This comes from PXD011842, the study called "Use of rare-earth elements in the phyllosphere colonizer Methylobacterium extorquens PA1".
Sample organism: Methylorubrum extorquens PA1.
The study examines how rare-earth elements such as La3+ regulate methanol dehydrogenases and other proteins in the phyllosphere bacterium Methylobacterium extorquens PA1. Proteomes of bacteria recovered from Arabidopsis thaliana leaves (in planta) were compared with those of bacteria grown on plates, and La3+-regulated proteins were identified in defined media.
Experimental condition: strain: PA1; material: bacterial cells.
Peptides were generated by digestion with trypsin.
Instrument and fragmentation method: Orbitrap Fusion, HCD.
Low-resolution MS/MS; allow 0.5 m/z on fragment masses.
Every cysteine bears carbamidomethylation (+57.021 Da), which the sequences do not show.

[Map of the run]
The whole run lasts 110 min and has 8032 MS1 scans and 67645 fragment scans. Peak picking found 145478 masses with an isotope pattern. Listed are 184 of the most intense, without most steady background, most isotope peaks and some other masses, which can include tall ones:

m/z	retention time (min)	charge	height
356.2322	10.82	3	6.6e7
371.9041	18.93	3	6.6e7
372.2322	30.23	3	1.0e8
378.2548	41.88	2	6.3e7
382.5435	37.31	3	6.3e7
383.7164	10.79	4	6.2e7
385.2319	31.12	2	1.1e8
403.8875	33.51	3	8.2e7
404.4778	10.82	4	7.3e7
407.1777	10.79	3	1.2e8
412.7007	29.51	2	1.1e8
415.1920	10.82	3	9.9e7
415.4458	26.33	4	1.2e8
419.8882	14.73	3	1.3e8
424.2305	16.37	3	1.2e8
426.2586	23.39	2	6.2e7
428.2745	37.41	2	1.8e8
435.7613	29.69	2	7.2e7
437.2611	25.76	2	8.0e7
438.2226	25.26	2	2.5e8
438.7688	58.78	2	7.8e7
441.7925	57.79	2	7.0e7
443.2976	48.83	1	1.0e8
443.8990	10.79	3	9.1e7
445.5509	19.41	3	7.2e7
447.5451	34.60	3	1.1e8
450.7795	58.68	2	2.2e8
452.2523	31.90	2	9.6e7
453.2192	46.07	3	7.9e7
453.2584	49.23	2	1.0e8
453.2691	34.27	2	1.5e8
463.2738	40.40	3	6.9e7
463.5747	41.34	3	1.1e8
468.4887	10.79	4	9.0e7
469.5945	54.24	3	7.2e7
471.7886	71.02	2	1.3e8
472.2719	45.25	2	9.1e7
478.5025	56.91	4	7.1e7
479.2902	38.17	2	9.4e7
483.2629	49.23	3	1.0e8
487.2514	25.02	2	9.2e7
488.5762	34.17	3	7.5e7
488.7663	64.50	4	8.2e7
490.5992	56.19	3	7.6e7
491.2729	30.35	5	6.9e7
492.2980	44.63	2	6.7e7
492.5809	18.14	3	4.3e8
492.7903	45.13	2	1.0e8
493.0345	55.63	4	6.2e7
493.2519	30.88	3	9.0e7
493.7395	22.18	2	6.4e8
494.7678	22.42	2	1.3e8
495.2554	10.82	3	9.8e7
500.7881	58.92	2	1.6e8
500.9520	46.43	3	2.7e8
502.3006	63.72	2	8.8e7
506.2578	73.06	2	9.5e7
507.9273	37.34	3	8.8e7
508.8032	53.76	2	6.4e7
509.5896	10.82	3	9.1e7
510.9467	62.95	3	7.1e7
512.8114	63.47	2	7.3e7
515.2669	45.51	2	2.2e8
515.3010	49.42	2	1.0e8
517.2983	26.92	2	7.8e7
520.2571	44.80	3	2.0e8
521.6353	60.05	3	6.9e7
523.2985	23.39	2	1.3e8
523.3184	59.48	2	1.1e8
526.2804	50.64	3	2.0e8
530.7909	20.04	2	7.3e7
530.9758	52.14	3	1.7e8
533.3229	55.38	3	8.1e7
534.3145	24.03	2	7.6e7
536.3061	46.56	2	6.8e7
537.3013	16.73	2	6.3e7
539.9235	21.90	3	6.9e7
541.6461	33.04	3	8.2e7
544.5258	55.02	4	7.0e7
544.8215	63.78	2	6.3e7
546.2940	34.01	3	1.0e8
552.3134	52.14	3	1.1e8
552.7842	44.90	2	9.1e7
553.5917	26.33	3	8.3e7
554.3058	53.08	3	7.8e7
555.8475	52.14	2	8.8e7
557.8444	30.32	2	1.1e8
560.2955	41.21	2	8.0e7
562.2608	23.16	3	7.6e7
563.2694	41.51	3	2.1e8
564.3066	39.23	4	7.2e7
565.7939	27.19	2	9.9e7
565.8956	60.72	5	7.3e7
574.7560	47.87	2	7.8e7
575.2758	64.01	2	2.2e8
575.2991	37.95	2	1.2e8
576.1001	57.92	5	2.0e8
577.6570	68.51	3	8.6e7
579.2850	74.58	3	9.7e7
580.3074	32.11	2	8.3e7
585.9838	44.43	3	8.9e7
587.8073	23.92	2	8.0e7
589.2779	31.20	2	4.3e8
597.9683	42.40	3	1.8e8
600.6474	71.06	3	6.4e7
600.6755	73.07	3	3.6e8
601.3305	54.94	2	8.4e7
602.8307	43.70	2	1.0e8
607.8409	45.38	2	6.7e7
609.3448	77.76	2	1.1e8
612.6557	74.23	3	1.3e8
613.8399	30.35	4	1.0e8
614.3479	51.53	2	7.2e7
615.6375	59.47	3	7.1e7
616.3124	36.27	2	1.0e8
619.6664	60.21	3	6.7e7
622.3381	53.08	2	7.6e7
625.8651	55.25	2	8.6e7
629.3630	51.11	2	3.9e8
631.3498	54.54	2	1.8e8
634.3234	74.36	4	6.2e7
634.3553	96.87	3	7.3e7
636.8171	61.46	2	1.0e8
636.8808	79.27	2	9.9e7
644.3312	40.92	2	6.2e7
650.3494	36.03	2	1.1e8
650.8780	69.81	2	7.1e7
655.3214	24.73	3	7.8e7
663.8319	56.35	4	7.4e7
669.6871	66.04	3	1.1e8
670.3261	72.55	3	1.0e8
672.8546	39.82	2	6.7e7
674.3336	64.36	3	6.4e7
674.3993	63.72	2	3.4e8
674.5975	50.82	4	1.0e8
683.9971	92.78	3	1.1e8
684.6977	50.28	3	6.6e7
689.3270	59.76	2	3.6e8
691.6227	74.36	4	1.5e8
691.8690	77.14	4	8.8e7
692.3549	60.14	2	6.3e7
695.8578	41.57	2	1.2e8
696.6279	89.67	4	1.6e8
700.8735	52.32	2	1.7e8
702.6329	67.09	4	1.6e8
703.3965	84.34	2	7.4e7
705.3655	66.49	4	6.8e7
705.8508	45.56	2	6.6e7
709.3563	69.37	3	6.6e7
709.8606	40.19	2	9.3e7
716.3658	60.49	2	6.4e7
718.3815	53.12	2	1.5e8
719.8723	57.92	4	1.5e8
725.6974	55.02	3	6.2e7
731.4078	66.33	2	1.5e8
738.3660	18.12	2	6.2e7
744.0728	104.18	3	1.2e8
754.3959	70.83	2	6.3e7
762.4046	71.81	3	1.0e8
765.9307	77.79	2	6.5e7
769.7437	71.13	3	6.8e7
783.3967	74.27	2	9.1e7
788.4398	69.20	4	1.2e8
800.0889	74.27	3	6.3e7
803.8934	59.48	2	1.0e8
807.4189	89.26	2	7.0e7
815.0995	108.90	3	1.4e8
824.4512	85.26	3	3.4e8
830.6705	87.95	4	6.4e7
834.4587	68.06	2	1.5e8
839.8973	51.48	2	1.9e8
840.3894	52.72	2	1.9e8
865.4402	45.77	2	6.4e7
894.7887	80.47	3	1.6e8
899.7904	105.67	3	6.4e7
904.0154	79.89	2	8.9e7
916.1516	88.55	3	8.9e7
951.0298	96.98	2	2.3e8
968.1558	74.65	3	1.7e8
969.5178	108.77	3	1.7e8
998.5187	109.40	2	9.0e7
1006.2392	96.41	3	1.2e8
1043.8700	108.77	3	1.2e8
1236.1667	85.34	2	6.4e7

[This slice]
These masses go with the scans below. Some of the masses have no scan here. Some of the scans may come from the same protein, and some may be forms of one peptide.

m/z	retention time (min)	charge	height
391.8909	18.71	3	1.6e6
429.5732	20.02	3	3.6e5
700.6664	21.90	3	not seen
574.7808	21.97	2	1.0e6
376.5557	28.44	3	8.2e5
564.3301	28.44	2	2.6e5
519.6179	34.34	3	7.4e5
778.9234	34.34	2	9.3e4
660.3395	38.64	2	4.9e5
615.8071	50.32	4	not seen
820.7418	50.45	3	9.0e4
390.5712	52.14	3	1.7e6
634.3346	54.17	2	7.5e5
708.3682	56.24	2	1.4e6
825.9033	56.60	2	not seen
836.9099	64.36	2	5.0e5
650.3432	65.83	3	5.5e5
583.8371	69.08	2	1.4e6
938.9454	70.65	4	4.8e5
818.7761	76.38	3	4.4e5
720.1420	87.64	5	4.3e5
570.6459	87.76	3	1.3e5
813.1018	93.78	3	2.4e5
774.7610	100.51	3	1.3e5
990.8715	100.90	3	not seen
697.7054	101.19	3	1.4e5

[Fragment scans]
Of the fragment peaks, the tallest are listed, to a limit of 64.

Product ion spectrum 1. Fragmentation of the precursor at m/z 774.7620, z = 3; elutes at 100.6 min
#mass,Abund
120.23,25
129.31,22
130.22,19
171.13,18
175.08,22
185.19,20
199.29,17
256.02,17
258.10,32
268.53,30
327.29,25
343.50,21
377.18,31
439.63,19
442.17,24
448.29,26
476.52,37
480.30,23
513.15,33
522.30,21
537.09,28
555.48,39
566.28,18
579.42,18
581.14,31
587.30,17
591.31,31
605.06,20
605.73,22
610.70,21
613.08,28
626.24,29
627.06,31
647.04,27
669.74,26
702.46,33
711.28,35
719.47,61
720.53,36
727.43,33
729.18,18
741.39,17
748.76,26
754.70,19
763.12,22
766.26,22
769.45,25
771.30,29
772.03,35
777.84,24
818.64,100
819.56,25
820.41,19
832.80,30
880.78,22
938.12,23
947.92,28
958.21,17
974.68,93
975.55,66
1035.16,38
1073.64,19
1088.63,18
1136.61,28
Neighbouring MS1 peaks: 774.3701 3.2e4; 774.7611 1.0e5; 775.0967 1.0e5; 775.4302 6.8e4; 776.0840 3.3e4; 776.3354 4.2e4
Interpreted peaks: 175.08 y1, 377.18 y3, 476.52 y4, 591.31 y5, 719.47 y6, 818.64 y7, 974.68 y9, 1073.64 y10, 727.43 y14++, 763.12 y15++, 258.10 b3, 555.48 b6, 626.24 b7, 741.39 b8, 1136.61 b13, 720.53 y6 isotope, 819.56 y7 isotope, 975.55 y9 isotope
Matches:
1. GEALLAADGAPIGIVGVVQDVTTR (99%)

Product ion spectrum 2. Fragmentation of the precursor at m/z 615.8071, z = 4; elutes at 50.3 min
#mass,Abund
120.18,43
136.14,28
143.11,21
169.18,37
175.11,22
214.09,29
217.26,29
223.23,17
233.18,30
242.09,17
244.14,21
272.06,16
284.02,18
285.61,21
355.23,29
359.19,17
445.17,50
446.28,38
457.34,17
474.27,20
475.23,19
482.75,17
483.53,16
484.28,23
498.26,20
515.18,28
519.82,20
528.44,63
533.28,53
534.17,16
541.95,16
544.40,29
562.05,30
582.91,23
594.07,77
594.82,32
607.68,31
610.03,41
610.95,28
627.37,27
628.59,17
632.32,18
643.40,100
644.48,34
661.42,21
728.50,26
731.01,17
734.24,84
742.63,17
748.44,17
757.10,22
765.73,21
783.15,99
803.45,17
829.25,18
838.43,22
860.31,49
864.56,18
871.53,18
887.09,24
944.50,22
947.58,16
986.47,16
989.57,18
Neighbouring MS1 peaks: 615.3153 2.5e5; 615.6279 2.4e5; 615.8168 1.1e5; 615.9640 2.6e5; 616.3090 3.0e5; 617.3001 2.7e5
Interpreted peaks: 175.11 y1, 445.17 y4, 223.23 y4++, 544.40 y5, 643.40 y6, 742.63 y7, 871.53 y8, 562.05 y10++, 734.24 y19+++, 783.15 y20+++, 947.58 b8, 474.27 b8++, 860.31 b14++, 233.18 a2, 120.18 immonium F, 136.14 immonium Y, 644.48 y6 isotope
Matches:
1. LFTRPCDGIYDHNEVVVAQAR (99%)

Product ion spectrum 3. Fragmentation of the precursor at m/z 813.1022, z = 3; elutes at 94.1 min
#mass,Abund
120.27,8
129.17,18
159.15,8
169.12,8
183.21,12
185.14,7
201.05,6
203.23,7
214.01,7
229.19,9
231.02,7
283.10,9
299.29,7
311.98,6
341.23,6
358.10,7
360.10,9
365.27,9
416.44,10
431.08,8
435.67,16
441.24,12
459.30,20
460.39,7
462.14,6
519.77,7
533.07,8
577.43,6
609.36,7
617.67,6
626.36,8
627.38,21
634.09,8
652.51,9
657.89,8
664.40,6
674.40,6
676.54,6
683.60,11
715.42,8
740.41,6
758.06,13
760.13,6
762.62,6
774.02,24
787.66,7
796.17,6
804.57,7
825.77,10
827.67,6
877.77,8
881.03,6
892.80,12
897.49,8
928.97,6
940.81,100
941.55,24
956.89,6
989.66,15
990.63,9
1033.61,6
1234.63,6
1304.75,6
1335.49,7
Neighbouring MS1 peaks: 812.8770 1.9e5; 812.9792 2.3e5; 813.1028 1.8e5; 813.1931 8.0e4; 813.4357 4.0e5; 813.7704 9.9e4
Interpreted peaks: 626.36 y5, 652.51 y11++, 435.67 y11+++, 940.81 y17++, 201.05 b2, 459.30 b4, 609.36 y5-NH3, 183.21 b2-H2O, 441.24 b4-H2O, 804.57 b16-H2O++, 897.49 b17-H2O++, 627.38 a6 or y17+++, 159.15 immonium W, 460.39 b4 isotope
Matches:
1. VTEEVPPGLVIASLGYWHSLNR (90%)

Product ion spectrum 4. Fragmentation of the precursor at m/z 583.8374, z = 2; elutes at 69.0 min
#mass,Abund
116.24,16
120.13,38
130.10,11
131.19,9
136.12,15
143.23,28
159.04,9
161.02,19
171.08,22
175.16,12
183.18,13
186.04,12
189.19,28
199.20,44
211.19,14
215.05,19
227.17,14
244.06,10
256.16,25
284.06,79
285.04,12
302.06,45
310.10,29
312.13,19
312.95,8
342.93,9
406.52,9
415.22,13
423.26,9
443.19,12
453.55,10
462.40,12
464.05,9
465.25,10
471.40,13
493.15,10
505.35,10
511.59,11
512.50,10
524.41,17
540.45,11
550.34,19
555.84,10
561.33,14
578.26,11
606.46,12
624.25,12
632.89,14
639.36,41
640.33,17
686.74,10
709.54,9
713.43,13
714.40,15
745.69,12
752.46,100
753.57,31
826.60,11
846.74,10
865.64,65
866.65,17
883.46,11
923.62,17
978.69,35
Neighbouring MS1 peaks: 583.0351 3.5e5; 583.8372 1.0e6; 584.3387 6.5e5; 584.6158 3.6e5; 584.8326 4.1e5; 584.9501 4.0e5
Interpreted peaks: 310.10 y2, 423.26 y3, 524.41 y4, 639.36 y5, 752.46 y6, 865.64 y7, 978.69 y8, 540.45 y9++, 189.19 b2, 302.06 b3, 415.22 b4, 130.10 y1-NH3, 171.08 b2-H2O, 136.12 immonium Y, 640.33 y5 isotope, 753.57 y6 isotope, 866.65 y7 isotope
Matches:
1. STLIIDTLYK (99%)

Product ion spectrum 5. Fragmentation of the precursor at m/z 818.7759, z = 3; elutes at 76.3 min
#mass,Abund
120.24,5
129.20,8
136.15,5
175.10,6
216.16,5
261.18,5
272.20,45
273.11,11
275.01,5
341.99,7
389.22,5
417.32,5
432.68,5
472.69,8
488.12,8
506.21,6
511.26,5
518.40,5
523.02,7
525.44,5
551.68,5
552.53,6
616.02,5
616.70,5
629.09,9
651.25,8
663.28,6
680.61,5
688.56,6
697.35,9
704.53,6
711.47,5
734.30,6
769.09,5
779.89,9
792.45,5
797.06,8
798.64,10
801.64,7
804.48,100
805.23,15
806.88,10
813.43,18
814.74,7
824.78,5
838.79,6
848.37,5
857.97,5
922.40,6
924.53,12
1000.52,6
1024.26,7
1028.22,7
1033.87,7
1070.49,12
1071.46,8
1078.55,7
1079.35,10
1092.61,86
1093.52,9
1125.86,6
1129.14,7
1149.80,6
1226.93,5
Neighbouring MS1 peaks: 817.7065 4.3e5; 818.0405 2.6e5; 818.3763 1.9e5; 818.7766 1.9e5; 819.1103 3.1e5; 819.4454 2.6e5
Interpreted peaks: none made
Matches: none found

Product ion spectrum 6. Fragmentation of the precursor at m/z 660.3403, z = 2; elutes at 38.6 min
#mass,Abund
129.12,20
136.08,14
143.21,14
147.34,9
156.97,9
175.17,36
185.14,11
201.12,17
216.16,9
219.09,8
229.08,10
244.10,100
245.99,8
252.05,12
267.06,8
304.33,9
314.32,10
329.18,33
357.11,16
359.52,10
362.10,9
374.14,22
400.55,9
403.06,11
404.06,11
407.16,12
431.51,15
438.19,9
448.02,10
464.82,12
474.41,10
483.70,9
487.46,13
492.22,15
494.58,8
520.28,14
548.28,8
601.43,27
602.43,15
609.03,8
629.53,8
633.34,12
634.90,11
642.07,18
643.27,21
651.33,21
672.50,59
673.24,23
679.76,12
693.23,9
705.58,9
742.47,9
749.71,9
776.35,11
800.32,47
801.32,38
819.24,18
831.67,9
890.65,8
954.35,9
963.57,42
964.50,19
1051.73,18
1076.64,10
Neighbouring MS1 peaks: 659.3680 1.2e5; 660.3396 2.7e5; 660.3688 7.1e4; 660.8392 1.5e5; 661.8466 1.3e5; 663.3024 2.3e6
Interpreted peaks: 175.17 y1, 374.14 y3, 487.46 y4, 601.43 y5, 672.50 y6, 800.32 y7, 963.57 y8, 1076.64 y9, 129.12 b2, 244.10 b3, 520.28 b5, 216.16 a3, 329.18 a4, 492.22 a5, 651.33 prec-H2O++, 136.08 immonium Y, 964.50 y8 isotope
Matches:
1. AGDIYQANIAQR (99%)

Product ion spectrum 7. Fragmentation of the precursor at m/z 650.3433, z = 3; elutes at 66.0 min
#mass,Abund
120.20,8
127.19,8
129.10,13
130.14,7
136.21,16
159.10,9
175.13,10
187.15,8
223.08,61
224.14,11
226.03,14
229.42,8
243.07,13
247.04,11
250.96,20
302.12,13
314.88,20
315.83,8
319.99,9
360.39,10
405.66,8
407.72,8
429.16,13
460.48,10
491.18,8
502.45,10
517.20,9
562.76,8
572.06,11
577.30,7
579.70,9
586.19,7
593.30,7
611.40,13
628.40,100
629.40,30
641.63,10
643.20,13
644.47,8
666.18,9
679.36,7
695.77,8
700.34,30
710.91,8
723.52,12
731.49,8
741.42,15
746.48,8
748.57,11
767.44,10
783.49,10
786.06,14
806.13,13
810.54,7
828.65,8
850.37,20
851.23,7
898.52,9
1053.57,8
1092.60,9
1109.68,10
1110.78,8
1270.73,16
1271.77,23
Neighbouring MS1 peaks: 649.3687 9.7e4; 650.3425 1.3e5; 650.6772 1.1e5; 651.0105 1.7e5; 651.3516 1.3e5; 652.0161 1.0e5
Interpreted peaks: 175.13 y1, 628.40 y5, 314.88 y5++, 741.42 y6, 1270.73 y11, 700.34 y12++, 850.37 y15++, 250.96 b2, 679.36 b6, 1109.68 b10, 611.40 y5-NH3, 723.52 y6-H2O, 319.99 b3-H2O, 223.08 a2, 644.47 prec-H2O+++, 120.20 immonium F, 136.21 immonium Y, 629.40 y5 isotope, 1110.78 b10 isotope
Matches:
1. SYSVNKPFEGVIPNLER (99%)

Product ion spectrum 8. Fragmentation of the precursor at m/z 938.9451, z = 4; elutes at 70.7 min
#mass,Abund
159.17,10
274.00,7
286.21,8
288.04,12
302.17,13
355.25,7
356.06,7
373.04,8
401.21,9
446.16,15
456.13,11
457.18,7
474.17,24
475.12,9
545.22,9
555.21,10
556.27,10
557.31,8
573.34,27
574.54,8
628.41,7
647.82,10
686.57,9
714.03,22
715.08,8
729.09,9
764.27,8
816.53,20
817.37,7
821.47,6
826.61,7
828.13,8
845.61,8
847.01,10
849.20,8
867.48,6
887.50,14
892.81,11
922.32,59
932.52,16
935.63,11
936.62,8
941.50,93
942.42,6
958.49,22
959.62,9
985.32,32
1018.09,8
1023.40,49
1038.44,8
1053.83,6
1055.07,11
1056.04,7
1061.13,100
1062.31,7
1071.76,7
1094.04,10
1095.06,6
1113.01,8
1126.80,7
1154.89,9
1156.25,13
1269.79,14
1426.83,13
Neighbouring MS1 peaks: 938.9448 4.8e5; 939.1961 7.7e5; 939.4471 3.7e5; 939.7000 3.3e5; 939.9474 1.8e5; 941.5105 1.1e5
Interpreted peaks: 628.41 y6, 816.53 y8, 887.50 y9, 958.49 y10, 1071.76 y11, 1426.83 y14, 892.81 y18++, 1126.80 y23++, 828.13 y26+++, 1269.79 y27++, 847.01 y27+++, 922.32 y29+++, 1023.40 y32+++, 1061.13 y33+++, 1094.04 y34+++, 1156.25 y35+++, 288.04 b3, 474.17 b4, 573.34 b5, 686.57 b6, 932.52 b8, 456.13 b4-H2O, 555.21 b5-H2O, 941.50 y30+++ or y10-NH3, 159.17 immonium W, 475.12 b4 isotope, 574.54 b5 isotope, 817.37 y8 isotope, 959.62 y10 isotope
Matches:
1. TADWVIDMGPEGGDGGGRVVAQGTPEEIAASTASHTGR (99%)

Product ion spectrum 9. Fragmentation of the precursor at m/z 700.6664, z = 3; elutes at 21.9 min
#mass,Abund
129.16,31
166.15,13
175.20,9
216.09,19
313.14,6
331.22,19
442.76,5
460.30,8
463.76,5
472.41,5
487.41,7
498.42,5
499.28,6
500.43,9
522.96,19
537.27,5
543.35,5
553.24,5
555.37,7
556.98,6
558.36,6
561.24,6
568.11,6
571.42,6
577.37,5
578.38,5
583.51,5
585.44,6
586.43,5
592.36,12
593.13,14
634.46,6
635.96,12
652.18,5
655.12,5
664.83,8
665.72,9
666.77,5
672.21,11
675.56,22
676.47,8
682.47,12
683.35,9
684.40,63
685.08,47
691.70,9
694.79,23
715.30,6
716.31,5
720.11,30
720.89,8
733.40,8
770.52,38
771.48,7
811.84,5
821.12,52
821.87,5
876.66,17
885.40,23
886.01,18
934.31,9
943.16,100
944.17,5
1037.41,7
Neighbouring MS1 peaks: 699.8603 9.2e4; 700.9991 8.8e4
Interpreted peaks: 175.20 y1, 487.41 y8++, 522.96 y9++, 635.96 y11++, 684.40 y12++, 720.11 y13++, 821.12 y15++, 943.16 y17++, 216.09 b2, 460.30 b4, 733.40 b7, 675.56 y12-H2O++, 715.30 b7-H2O, 166.15 b3++ or y2++, 331.22 y2 or b3, 770.52 y14++ or b15++, 885.40 y16++ or b17++, 694.79 prec-H2O+++
Matches:
1. SKDETTAPPEAPVSEDDRR (99%)

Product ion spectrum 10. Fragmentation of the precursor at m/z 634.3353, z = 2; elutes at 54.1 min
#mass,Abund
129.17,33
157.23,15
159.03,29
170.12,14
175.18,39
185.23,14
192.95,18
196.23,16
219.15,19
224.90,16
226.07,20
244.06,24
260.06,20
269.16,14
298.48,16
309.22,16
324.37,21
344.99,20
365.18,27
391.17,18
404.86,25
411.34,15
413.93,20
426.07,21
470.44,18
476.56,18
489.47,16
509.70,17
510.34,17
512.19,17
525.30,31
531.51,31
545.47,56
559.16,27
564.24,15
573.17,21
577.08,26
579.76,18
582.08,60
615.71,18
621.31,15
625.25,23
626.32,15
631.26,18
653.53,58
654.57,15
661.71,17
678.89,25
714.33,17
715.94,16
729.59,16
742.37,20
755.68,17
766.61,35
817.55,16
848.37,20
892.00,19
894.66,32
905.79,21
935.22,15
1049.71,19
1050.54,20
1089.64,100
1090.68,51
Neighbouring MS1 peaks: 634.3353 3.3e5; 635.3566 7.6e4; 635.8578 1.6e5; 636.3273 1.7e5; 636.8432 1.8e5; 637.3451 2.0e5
Interpreted peaks: none made
Matches: unidentified

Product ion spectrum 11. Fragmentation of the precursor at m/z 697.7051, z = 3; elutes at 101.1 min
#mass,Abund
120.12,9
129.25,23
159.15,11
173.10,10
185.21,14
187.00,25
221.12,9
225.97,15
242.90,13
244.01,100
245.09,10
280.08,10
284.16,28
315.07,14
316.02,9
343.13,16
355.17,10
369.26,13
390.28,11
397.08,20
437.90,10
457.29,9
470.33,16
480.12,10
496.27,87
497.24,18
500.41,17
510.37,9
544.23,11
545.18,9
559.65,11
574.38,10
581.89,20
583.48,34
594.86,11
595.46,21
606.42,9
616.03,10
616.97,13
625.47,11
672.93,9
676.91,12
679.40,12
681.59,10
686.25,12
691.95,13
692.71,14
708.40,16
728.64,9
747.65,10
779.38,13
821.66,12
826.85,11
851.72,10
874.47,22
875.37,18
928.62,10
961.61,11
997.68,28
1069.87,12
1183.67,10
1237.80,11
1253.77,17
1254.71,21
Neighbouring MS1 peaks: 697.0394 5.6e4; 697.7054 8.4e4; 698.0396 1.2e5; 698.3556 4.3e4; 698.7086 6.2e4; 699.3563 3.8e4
Interpreted peaks: 496.27 y4, 595.46 y5, 708.40 y6, 779.38 y7, 390.28 y7++, 997.68 y9, 1253.77 y12, 676.91 y13++, 826.85 y16++, 616.97 y18+++, 187.00 b2, 244.01 b3, 343.13 b4, 692.71 b15++, 159.15 a2, 691.95 prec-H2O+++, 120.12 immonium F, 497.24 y4 isotope
Matches:
1. DAGVPDALVANAFAAIVPHSR (99%)

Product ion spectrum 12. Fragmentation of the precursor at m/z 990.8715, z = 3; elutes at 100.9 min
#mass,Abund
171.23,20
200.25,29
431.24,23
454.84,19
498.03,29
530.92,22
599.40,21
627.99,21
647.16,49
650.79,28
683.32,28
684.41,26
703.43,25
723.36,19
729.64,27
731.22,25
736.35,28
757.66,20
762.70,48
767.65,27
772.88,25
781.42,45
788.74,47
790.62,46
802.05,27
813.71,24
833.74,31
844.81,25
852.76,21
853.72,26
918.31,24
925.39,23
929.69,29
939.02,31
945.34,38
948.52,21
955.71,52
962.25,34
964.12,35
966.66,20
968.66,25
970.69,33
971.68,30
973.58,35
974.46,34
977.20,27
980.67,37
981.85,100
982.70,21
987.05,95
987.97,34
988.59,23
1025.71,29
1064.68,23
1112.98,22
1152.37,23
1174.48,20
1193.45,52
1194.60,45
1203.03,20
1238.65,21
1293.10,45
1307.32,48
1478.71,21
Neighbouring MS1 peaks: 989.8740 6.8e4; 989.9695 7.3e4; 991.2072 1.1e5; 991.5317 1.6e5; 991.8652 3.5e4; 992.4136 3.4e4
Interpreted peaks: 981.85 y8, 647.16 y11++, 1193.45 y21++, 833.74 y22+++, 723.36 b6, 1064.68 b9, 683.32 b12++, 1478.71 b13, 790.62 b14++, 939.02 b17++, 781.42 b14-H2O++, 852.76 y7 or b7, 982.70 y8 isotope
Matches:
1. LMEVLHELVDQGNTVVVIEHNLEVIK (90%)

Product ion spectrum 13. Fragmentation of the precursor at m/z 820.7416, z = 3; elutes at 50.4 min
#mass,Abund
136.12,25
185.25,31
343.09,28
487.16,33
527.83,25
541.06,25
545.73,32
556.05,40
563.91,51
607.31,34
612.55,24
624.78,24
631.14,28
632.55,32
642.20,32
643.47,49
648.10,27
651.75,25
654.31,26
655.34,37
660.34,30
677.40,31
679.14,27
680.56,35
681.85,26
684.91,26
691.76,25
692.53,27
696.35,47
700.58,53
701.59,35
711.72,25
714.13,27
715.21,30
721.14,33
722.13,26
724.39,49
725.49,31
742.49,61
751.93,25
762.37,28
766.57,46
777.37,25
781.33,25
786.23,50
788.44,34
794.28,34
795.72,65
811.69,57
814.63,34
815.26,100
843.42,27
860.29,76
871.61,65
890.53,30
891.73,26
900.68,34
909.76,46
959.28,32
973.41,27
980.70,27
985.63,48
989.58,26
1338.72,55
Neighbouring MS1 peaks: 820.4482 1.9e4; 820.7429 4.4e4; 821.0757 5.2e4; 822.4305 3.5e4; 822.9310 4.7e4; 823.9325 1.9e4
The same neutral mass as scan 2, at another charge and at about the same time. Shared peaks include that scan's b14++, y6, y7 and y8.
Interpreted peaks: 643.47 y6, 742.49 y7, 871.61 y8, 985.63 y9, 786.23 y14++, 843.42 y15++, 890.53 b7, 612.55 b10++, 1338.72 b11, 795.72 b13++, 860.29 b14++, 909.76 b15++, 959.28 b16++, 900.68 b15-H2O++, 700.58 y18+++ or y12++, 136.12 immonium Y
Matches:
1. LFTRPCDGIYDHNEVVVAQAR (99%)

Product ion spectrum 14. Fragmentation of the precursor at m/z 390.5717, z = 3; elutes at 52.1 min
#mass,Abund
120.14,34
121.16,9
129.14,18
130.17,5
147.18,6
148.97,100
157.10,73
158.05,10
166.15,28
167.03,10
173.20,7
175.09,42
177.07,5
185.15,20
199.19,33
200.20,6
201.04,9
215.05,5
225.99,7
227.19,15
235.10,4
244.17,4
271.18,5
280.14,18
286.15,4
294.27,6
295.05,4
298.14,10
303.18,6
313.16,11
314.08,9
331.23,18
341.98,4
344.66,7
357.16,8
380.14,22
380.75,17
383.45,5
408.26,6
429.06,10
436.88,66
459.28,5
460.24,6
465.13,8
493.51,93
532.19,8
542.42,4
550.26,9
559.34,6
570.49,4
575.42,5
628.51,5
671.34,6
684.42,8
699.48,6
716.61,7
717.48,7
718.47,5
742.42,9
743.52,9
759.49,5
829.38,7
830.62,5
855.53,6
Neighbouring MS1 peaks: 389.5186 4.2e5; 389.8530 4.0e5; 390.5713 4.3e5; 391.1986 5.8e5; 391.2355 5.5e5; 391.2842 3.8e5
Interpreted peaks: 175.09 y1, 331.23 y2, 166.15 y2++, 559.34 y4, 344.66 y5++, 759.49 y6, 380.14 y6++, 436.88 y7++, 493.51 y8++, 550.26 y9++, 185.15 b2, 298.14 b3, 313.16 y2-H2O, 742.42 y6-NH3, 157.10 a2 or y1-H2O, 280.14 b3-H2O or y4++
Matches:
1. ALILAELDRR (99%)

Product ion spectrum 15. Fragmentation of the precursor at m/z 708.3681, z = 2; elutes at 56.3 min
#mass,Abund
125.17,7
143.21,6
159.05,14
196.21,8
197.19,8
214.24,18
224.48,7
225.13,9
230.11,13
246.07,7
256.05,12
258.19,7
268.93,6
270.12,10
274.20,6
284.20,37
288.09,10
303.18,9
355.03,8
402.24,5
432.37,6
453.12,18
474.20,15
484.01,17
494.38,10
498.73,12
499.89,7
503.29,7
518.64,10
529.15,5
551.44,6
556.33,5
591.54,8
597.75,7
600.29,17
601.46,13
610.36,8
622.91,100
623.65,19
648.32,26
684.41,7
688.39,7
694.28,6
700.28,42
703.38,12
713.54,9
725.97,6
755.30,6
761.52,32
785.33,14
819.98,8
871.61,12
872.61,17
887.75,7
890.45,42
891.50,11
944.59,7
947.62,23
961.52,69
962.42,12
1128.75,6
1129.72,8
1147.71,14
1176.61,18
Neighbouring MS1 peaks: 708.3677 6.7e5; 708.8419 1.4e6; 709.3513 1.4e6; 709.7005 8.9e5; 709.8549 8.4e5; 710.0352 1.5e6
Interpreted peaks: 246.07 y2, 503.29 y4, 600.29 y5, 713.54 y6, 871.61 y8, 1128.75 y10, 288.09 b3, 703.38 b7, 270.12 b3-H2O, 700.28 prec-NH3++, 159.05 immonium W
Matches:
1. TSVAWSALPEQAR (75%)

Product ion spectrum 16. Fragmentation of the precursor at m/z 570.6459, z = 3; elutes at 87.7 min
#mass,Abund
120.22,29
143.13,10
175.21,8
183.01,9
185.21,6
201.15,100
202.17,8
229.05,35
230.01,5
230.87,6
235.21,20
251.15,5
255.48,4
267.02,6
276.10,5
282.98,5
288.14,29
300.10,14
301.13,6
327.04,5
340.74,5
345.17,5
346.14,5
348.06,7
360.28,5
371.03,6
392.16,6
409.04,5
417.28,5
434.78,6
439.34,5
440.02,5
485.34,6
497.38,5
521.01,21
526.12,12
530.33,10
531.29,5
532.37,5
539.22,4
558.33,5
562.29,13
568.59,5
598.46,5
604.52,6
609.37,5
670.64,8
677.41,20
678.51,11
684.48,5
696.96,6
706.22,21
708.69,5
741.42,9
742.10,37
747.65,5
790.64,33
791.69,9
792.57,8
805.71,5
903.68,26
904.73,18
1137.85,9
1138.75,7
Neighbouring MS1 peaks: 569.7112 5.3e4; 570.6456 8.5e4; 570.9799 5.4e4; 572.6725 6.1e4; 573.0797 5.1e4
Interpreted peaks: 175.21 y1, 288.14 y2, 417.28 y3, 530.33 y4, 677.41 y5, 790.64 y6, 903.68 y7, 521.01 y8++, 1137.85 y9, 670.64 y11++, 706.22 y12++, 741.42 y13++, 229.05 b2, 300.10 b3, 371.03 b4, 201.15 a2, 120.22 immonium F, 678.51 y5 isotope, 791.69 y6 isotope, 904.73 y7 isotope, 1138.75 y9 isotope
Matches:
1. DLAASDPHLLFLEIR (99%)

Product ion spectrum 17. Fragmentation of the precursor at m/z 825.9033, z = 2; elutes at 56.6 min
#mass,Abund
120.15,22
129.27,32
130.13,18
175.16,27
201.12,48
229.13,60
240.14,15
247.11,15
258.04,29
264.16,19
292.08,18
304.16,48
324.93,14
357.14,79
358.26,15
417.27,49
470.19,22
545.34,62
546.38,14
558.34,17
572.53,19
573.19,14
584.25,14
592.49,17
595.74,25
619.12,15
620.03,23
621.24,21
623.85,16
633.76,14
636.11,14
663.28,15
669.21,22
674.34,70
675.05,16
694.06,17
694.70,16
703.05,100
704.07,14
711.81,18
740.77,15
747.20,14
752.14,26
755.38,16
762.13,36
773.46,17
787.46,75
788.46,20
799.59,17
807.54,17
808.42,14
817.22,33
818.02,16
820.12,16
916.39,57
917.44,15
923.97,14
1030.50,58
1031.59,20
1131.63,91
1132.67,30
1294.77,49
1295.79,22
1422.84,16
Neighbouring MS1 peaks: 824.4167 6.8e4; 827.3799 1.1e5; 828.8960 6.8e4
Interpreted peaks: 175.16 y1, 304.16 y2, 417.27 y3, 545.34 y4, 674.34 y5, 787.46 y6, 916.39 y7, 1030.50 y8, 1131.63 y9, 1294.77 y10, 1422.84 y11, 711.81 y11++, 229.13 b2, 357.14 b3, 703.05 y11-H2O++, 201.12 a2, 817.22 prec-H2O++, 358.26 b3 isotope, 546.38 y4 isotope, 788.46 y6 isotope, 917.44 y7 isotope, 1031.59 y8 isotope, 1132.67 y9 isotope, 1295.79 y10 isotope
Matches:
1. VEQYTNELEQIER (99%)

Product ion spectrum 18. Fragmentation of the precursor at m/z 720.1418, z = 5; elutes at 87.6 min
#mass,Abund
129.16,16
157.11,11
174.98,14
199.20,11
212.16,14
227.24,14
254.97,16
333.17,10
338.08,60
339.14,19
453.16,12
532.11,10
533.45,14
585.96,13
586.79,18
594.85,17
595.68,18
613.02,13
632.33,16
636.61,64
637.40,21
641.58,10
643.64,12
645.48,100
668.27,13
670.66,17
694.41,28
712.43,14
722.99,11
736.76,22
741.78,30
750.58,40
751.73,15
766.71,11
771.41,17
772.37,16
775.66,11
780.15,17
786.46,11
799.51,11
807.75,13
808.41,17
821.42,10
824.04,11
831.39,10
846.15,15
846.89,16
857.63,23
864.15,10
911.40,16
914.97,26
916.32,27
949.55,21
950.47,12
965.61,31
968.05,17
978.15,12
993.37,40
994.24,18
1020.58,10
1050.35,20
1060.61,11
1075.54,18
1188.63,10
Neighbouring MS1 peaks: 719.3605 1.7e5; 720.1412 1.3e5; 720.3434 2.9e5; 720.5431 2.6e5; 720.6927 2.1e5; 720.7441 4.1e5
Interpreted peaks: none made
Matches: no peptide assigned

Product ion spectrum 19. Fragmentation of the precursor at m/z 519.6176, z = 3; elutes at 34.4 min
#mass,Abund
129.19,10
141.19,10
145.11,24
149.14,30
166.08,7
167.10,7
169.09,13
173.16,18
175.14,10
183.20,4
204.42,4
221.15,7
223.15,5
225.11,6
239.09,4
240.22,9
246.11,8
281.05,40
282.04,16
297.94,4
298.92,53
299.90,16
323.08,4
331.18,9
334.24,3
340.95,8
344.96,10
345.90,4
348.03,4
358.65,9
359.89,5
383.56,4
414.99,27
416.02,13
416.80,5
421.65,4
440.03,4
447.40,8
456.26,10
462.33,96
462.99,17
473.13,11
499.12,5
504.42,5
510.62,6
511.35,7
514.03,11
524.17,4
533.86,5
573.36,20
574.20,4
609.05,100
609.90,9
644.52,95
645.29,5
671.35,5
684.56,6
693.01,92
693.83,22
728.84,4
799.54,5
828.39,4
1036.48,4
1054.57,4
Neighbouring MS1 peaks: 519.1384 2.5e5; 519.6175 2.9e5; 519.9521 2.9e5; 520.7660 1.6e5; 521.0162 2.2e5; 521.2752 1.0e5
Interpreted peaks: 175.14 y1, 331.18 y2, 166.08 y2++, 473.13 y8++, 573.36 y10++, 609.05 y11++, 644.52 y12++, 693.01 y13++, 462.33 y13+++, 173.16 b2, 281.05 y7-H2O+++, 323.08 b4-H2O, 145.11 a2, 340.95 b4 or b8-H2O++
Matches:
1. TAPAATVSVVEAERR (99%)

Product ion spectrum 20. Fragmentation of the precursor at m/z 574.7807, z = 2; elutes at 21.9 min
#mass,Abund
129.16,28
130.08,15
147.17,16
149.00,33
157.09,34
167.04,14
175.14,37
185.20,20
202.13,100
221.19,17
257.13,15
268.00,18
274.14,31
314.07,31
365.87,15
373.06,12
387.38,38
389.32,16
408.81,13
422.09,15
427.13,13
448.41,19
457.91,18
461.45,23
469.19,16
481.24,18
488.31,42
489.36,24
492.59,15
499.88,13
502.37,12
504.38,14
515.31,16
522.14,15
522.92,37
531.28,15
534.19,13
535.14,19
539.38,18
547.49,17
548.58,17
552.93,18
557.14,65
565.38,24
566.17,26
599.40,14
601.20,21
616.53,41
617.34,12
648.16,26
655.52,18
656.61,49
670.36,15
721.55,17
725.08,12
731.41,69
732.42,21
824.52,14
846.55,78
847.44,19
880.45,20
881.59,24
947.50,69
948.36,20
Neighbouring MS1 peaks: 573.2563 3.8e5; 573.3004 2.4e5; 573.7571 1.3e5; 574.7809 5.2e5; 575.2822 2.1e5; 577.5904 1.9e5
Interpreted peaks: 175.14 y1, 274.14 y2, 387.38 y3, 488.31 y4, 616.53 y5, 731.41 y6, 846.55 y7, 947.50 y8, 531.28 y9++, 202.13 b2, 157.09 y1-H2O, 257.13 y2-NH3, 599.40 y5-NH3, 617.34 y5 isotope, 732.42 y6 isotope, 847.44 y7 isotope, 948.36 y8 isotope
Matches:
1. SNTDDQTLVR (99%)

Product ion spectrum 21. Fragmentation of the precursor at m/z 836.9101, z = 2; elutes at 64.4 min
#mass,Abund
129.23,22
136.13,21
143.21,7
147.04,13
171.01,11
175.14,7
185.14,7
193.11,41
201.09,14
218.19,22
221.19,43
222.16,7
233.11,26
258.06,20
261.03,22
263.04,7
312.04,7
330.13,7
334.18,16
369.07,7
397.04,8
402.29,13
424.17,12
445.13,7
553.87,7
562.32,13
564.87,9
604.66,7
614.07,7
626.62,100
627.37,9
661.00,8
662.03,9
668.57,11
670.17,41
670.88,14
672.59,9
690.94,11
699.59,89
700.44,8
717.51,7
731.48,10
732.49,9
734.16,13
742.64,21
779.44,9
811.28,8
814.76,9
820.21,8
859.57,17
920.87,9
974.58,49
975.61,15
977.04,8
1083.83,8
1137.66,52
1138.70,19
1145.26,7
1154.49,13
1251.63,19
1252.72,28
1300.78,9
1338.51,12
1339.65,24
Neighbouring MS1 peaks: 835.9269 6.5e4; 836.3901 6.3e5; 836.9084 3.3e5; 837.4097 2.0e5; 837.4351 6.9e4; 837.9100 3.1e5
Interpreted peaks: 147.04 y1, 218.19 y2, 402.29 y4, 731.48 y7, 859.57 y8, 974.58 y9, 1137.66 y10, 1300.78 y11, 699.59 y12++, 129.23 y1-H2O, 201.09 y2-NH3, 171.01 b2-H2O, 258.06 b3-H2O, 136.13 immonium Y, 975.61 y9 isotope, 1138.70 y10 isotope
Matches:
1. STSPYYDQTLDALAK (99%)

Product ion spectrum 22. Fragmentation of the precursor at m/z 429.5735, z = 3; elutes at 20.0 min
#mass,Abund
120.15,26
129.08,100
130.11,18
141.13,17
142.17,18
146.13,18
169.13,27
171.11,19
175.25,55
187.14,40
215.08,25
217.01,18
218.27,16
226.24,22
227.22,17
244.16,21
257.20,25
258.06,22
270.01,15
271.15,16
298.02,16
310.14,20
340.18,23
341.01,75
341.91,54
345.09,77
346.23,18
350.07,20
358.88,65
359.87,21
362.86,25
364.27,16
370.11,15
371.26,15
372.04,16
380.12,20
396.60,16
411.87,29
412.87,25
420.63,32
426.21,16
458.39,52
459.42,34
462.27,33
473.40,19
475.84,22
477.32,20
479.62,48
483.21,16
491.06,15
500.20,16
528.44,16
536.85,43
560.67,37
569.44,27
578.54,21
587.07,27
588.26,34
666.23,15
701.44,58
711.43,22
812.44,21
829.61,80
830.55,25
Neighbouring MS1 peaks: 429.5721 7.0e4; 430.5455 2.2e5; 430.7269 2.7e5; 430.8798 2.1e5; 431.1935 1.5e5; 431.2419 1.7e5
Interpreted peaks: 175.25 y1, 345.09 y3, 458.39 y4, 701.44 y6, 479.62 y8++, 536.85 y9++, 215.08 b2, 257.20 y2-NH3, 187.14 a2, 829.61 y7 or b7
Matches:
1. LTDKQNEIAVR (99%)

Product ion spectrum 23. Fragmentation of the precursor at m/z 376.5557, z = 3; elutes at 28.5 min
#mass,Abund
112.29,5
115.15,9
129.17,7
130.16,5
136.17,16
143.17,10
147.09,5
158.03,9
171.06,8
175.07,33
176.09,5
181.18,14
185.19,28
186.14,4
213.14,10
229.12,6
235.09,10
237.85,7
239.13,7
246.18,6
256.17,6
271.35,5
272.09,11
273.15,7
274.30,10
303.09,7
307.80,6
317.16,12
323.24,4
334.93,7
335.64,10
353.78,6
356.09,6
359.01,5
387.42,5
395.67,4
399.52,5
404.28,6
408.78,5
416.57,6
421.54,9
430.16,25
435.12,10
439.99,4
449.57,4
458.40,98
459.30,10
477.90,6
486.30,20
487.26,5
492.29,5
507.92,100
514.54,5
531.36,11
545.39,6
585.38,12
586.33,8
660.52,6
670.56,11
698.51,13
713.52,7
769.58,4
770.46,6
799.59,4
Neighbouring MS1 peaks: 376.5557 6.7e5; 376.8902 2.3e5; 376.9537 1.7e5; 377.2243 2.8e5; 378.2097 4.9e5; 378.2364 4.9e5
Interpreted peaks: 175.07 y1, 246.18 y2, 317.16 y3, 430.16 y4, 545.39 y5, 408.78 y7++, 458.40 y8++, 507.92 y9++, 213.14 b2, 158.03 y1-NH3, 229.12 y2-NH3, 185.19 a2
Matches:
1. IVVRDDIAAR (99%)

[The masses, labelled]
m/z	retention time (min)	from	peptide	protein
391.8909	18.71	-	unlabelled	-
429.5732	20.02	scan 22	LTDKQNEIAVR	uvrA
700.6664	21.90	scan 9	SKDETTAPPEAPVSEDDRR	Nuclease (A0AAX3WJB1)
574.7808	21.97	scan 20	SNTDDQTLVR	gpmA
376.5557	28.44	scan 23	IVVRDDIAAR	uvrA
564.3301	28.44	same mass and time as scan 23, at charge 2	IVVRDDIAAR	uvrA
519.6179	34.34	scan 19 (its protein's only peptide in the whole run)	TAPAATVSVVEAERR	Efflux RND transporter periplasmic adaptor subunit (A0AAX3WJ63) (rests on one peptide)
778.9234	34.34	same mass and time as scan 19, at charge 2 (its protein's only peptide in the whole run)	TAPAATVSVVEAERR	Efflux RND transporter periplasmic adaptor subunit (A0AAX3WJ63) (rests on one peptide)
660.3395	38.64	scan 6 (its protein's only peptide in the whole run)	AGDIYQANIAQR	pabB (rests on one peptide)
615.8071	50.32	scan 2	LFTRPCDGIYDHNEVVVAQAR	Formyl transferase (A0AAX3WKS8)
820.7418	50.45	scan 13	LFTRPCDGIYDHNEVVVAQAR	Formyl transferase (A0AAX3WKS8)
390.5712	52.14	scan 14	ALILAELDRR	Nuclease (A0AAX3WJB1)
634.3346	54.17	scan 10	unlabelled	-
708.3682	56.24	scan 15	TSVAWSALPEQAR (uncertain)	uvrA, if the peptide is right
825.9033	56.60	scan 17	VEQYTNELEQIER	Uncharacterized protein (A0A2N9AIT7)
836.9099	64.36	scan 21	STSPYYDQTLDALAK	uvrA
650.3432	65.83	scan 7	SYSVNKPFEGVIPNLER	uvrA
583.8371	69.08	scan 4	STLIIDTLYK	uvrA
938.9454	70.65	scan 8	TADWVIDMGPEGGDGGGRVVAQGTPEEIAASTASHTGR	uvrA
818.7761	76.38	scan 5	unlabelled	-
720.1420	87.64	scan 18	unlabelled	-
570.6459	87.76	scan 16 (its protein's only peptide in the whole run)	DLAASDPHLLFLEIR	GNAT family N-acetyltransferase (A0AAX3WGA3) (rests on one peptide)
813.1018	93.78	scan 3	VTEEVPPGLVIASLGYWHSLNR	Molybdopterin oxidoreductase (A0A1S1P760)
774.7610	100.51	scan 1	GEALLAADGAPIGIVGVVQDVTTR	Blue-light-activated histidine kinase (A0A1P8QRY5)
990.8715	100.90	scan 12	LMEVLHELVDQGNTVVVIEHNLEVIK	uvrA
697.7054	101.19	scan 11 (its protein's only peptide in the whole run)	DAGVPDALVANAFAAIVPHSR	NUDIX hydrolase (A0AAX3W9K4) (rests on one peptide)

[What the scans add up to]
- Scans 4, 7, 8, 12, 21, 22 and 23: 7 peptides of UvrABC system protein A (uvrA, B7L1B3, Methylorubrum extorquens). These scans cover residues 247-256, 356-370, 410-426, 493-503, 691-700 and 914-977 of its 1025 residues. Scan 15 may belong here too.
- Scans 9 and 14: 2 peptides of Nuclease (KEC54_09025, A0AAX3WJB1, Methylorubrum extorquens). These scans cover residues 11-29 and 32-41 of its 436 residues.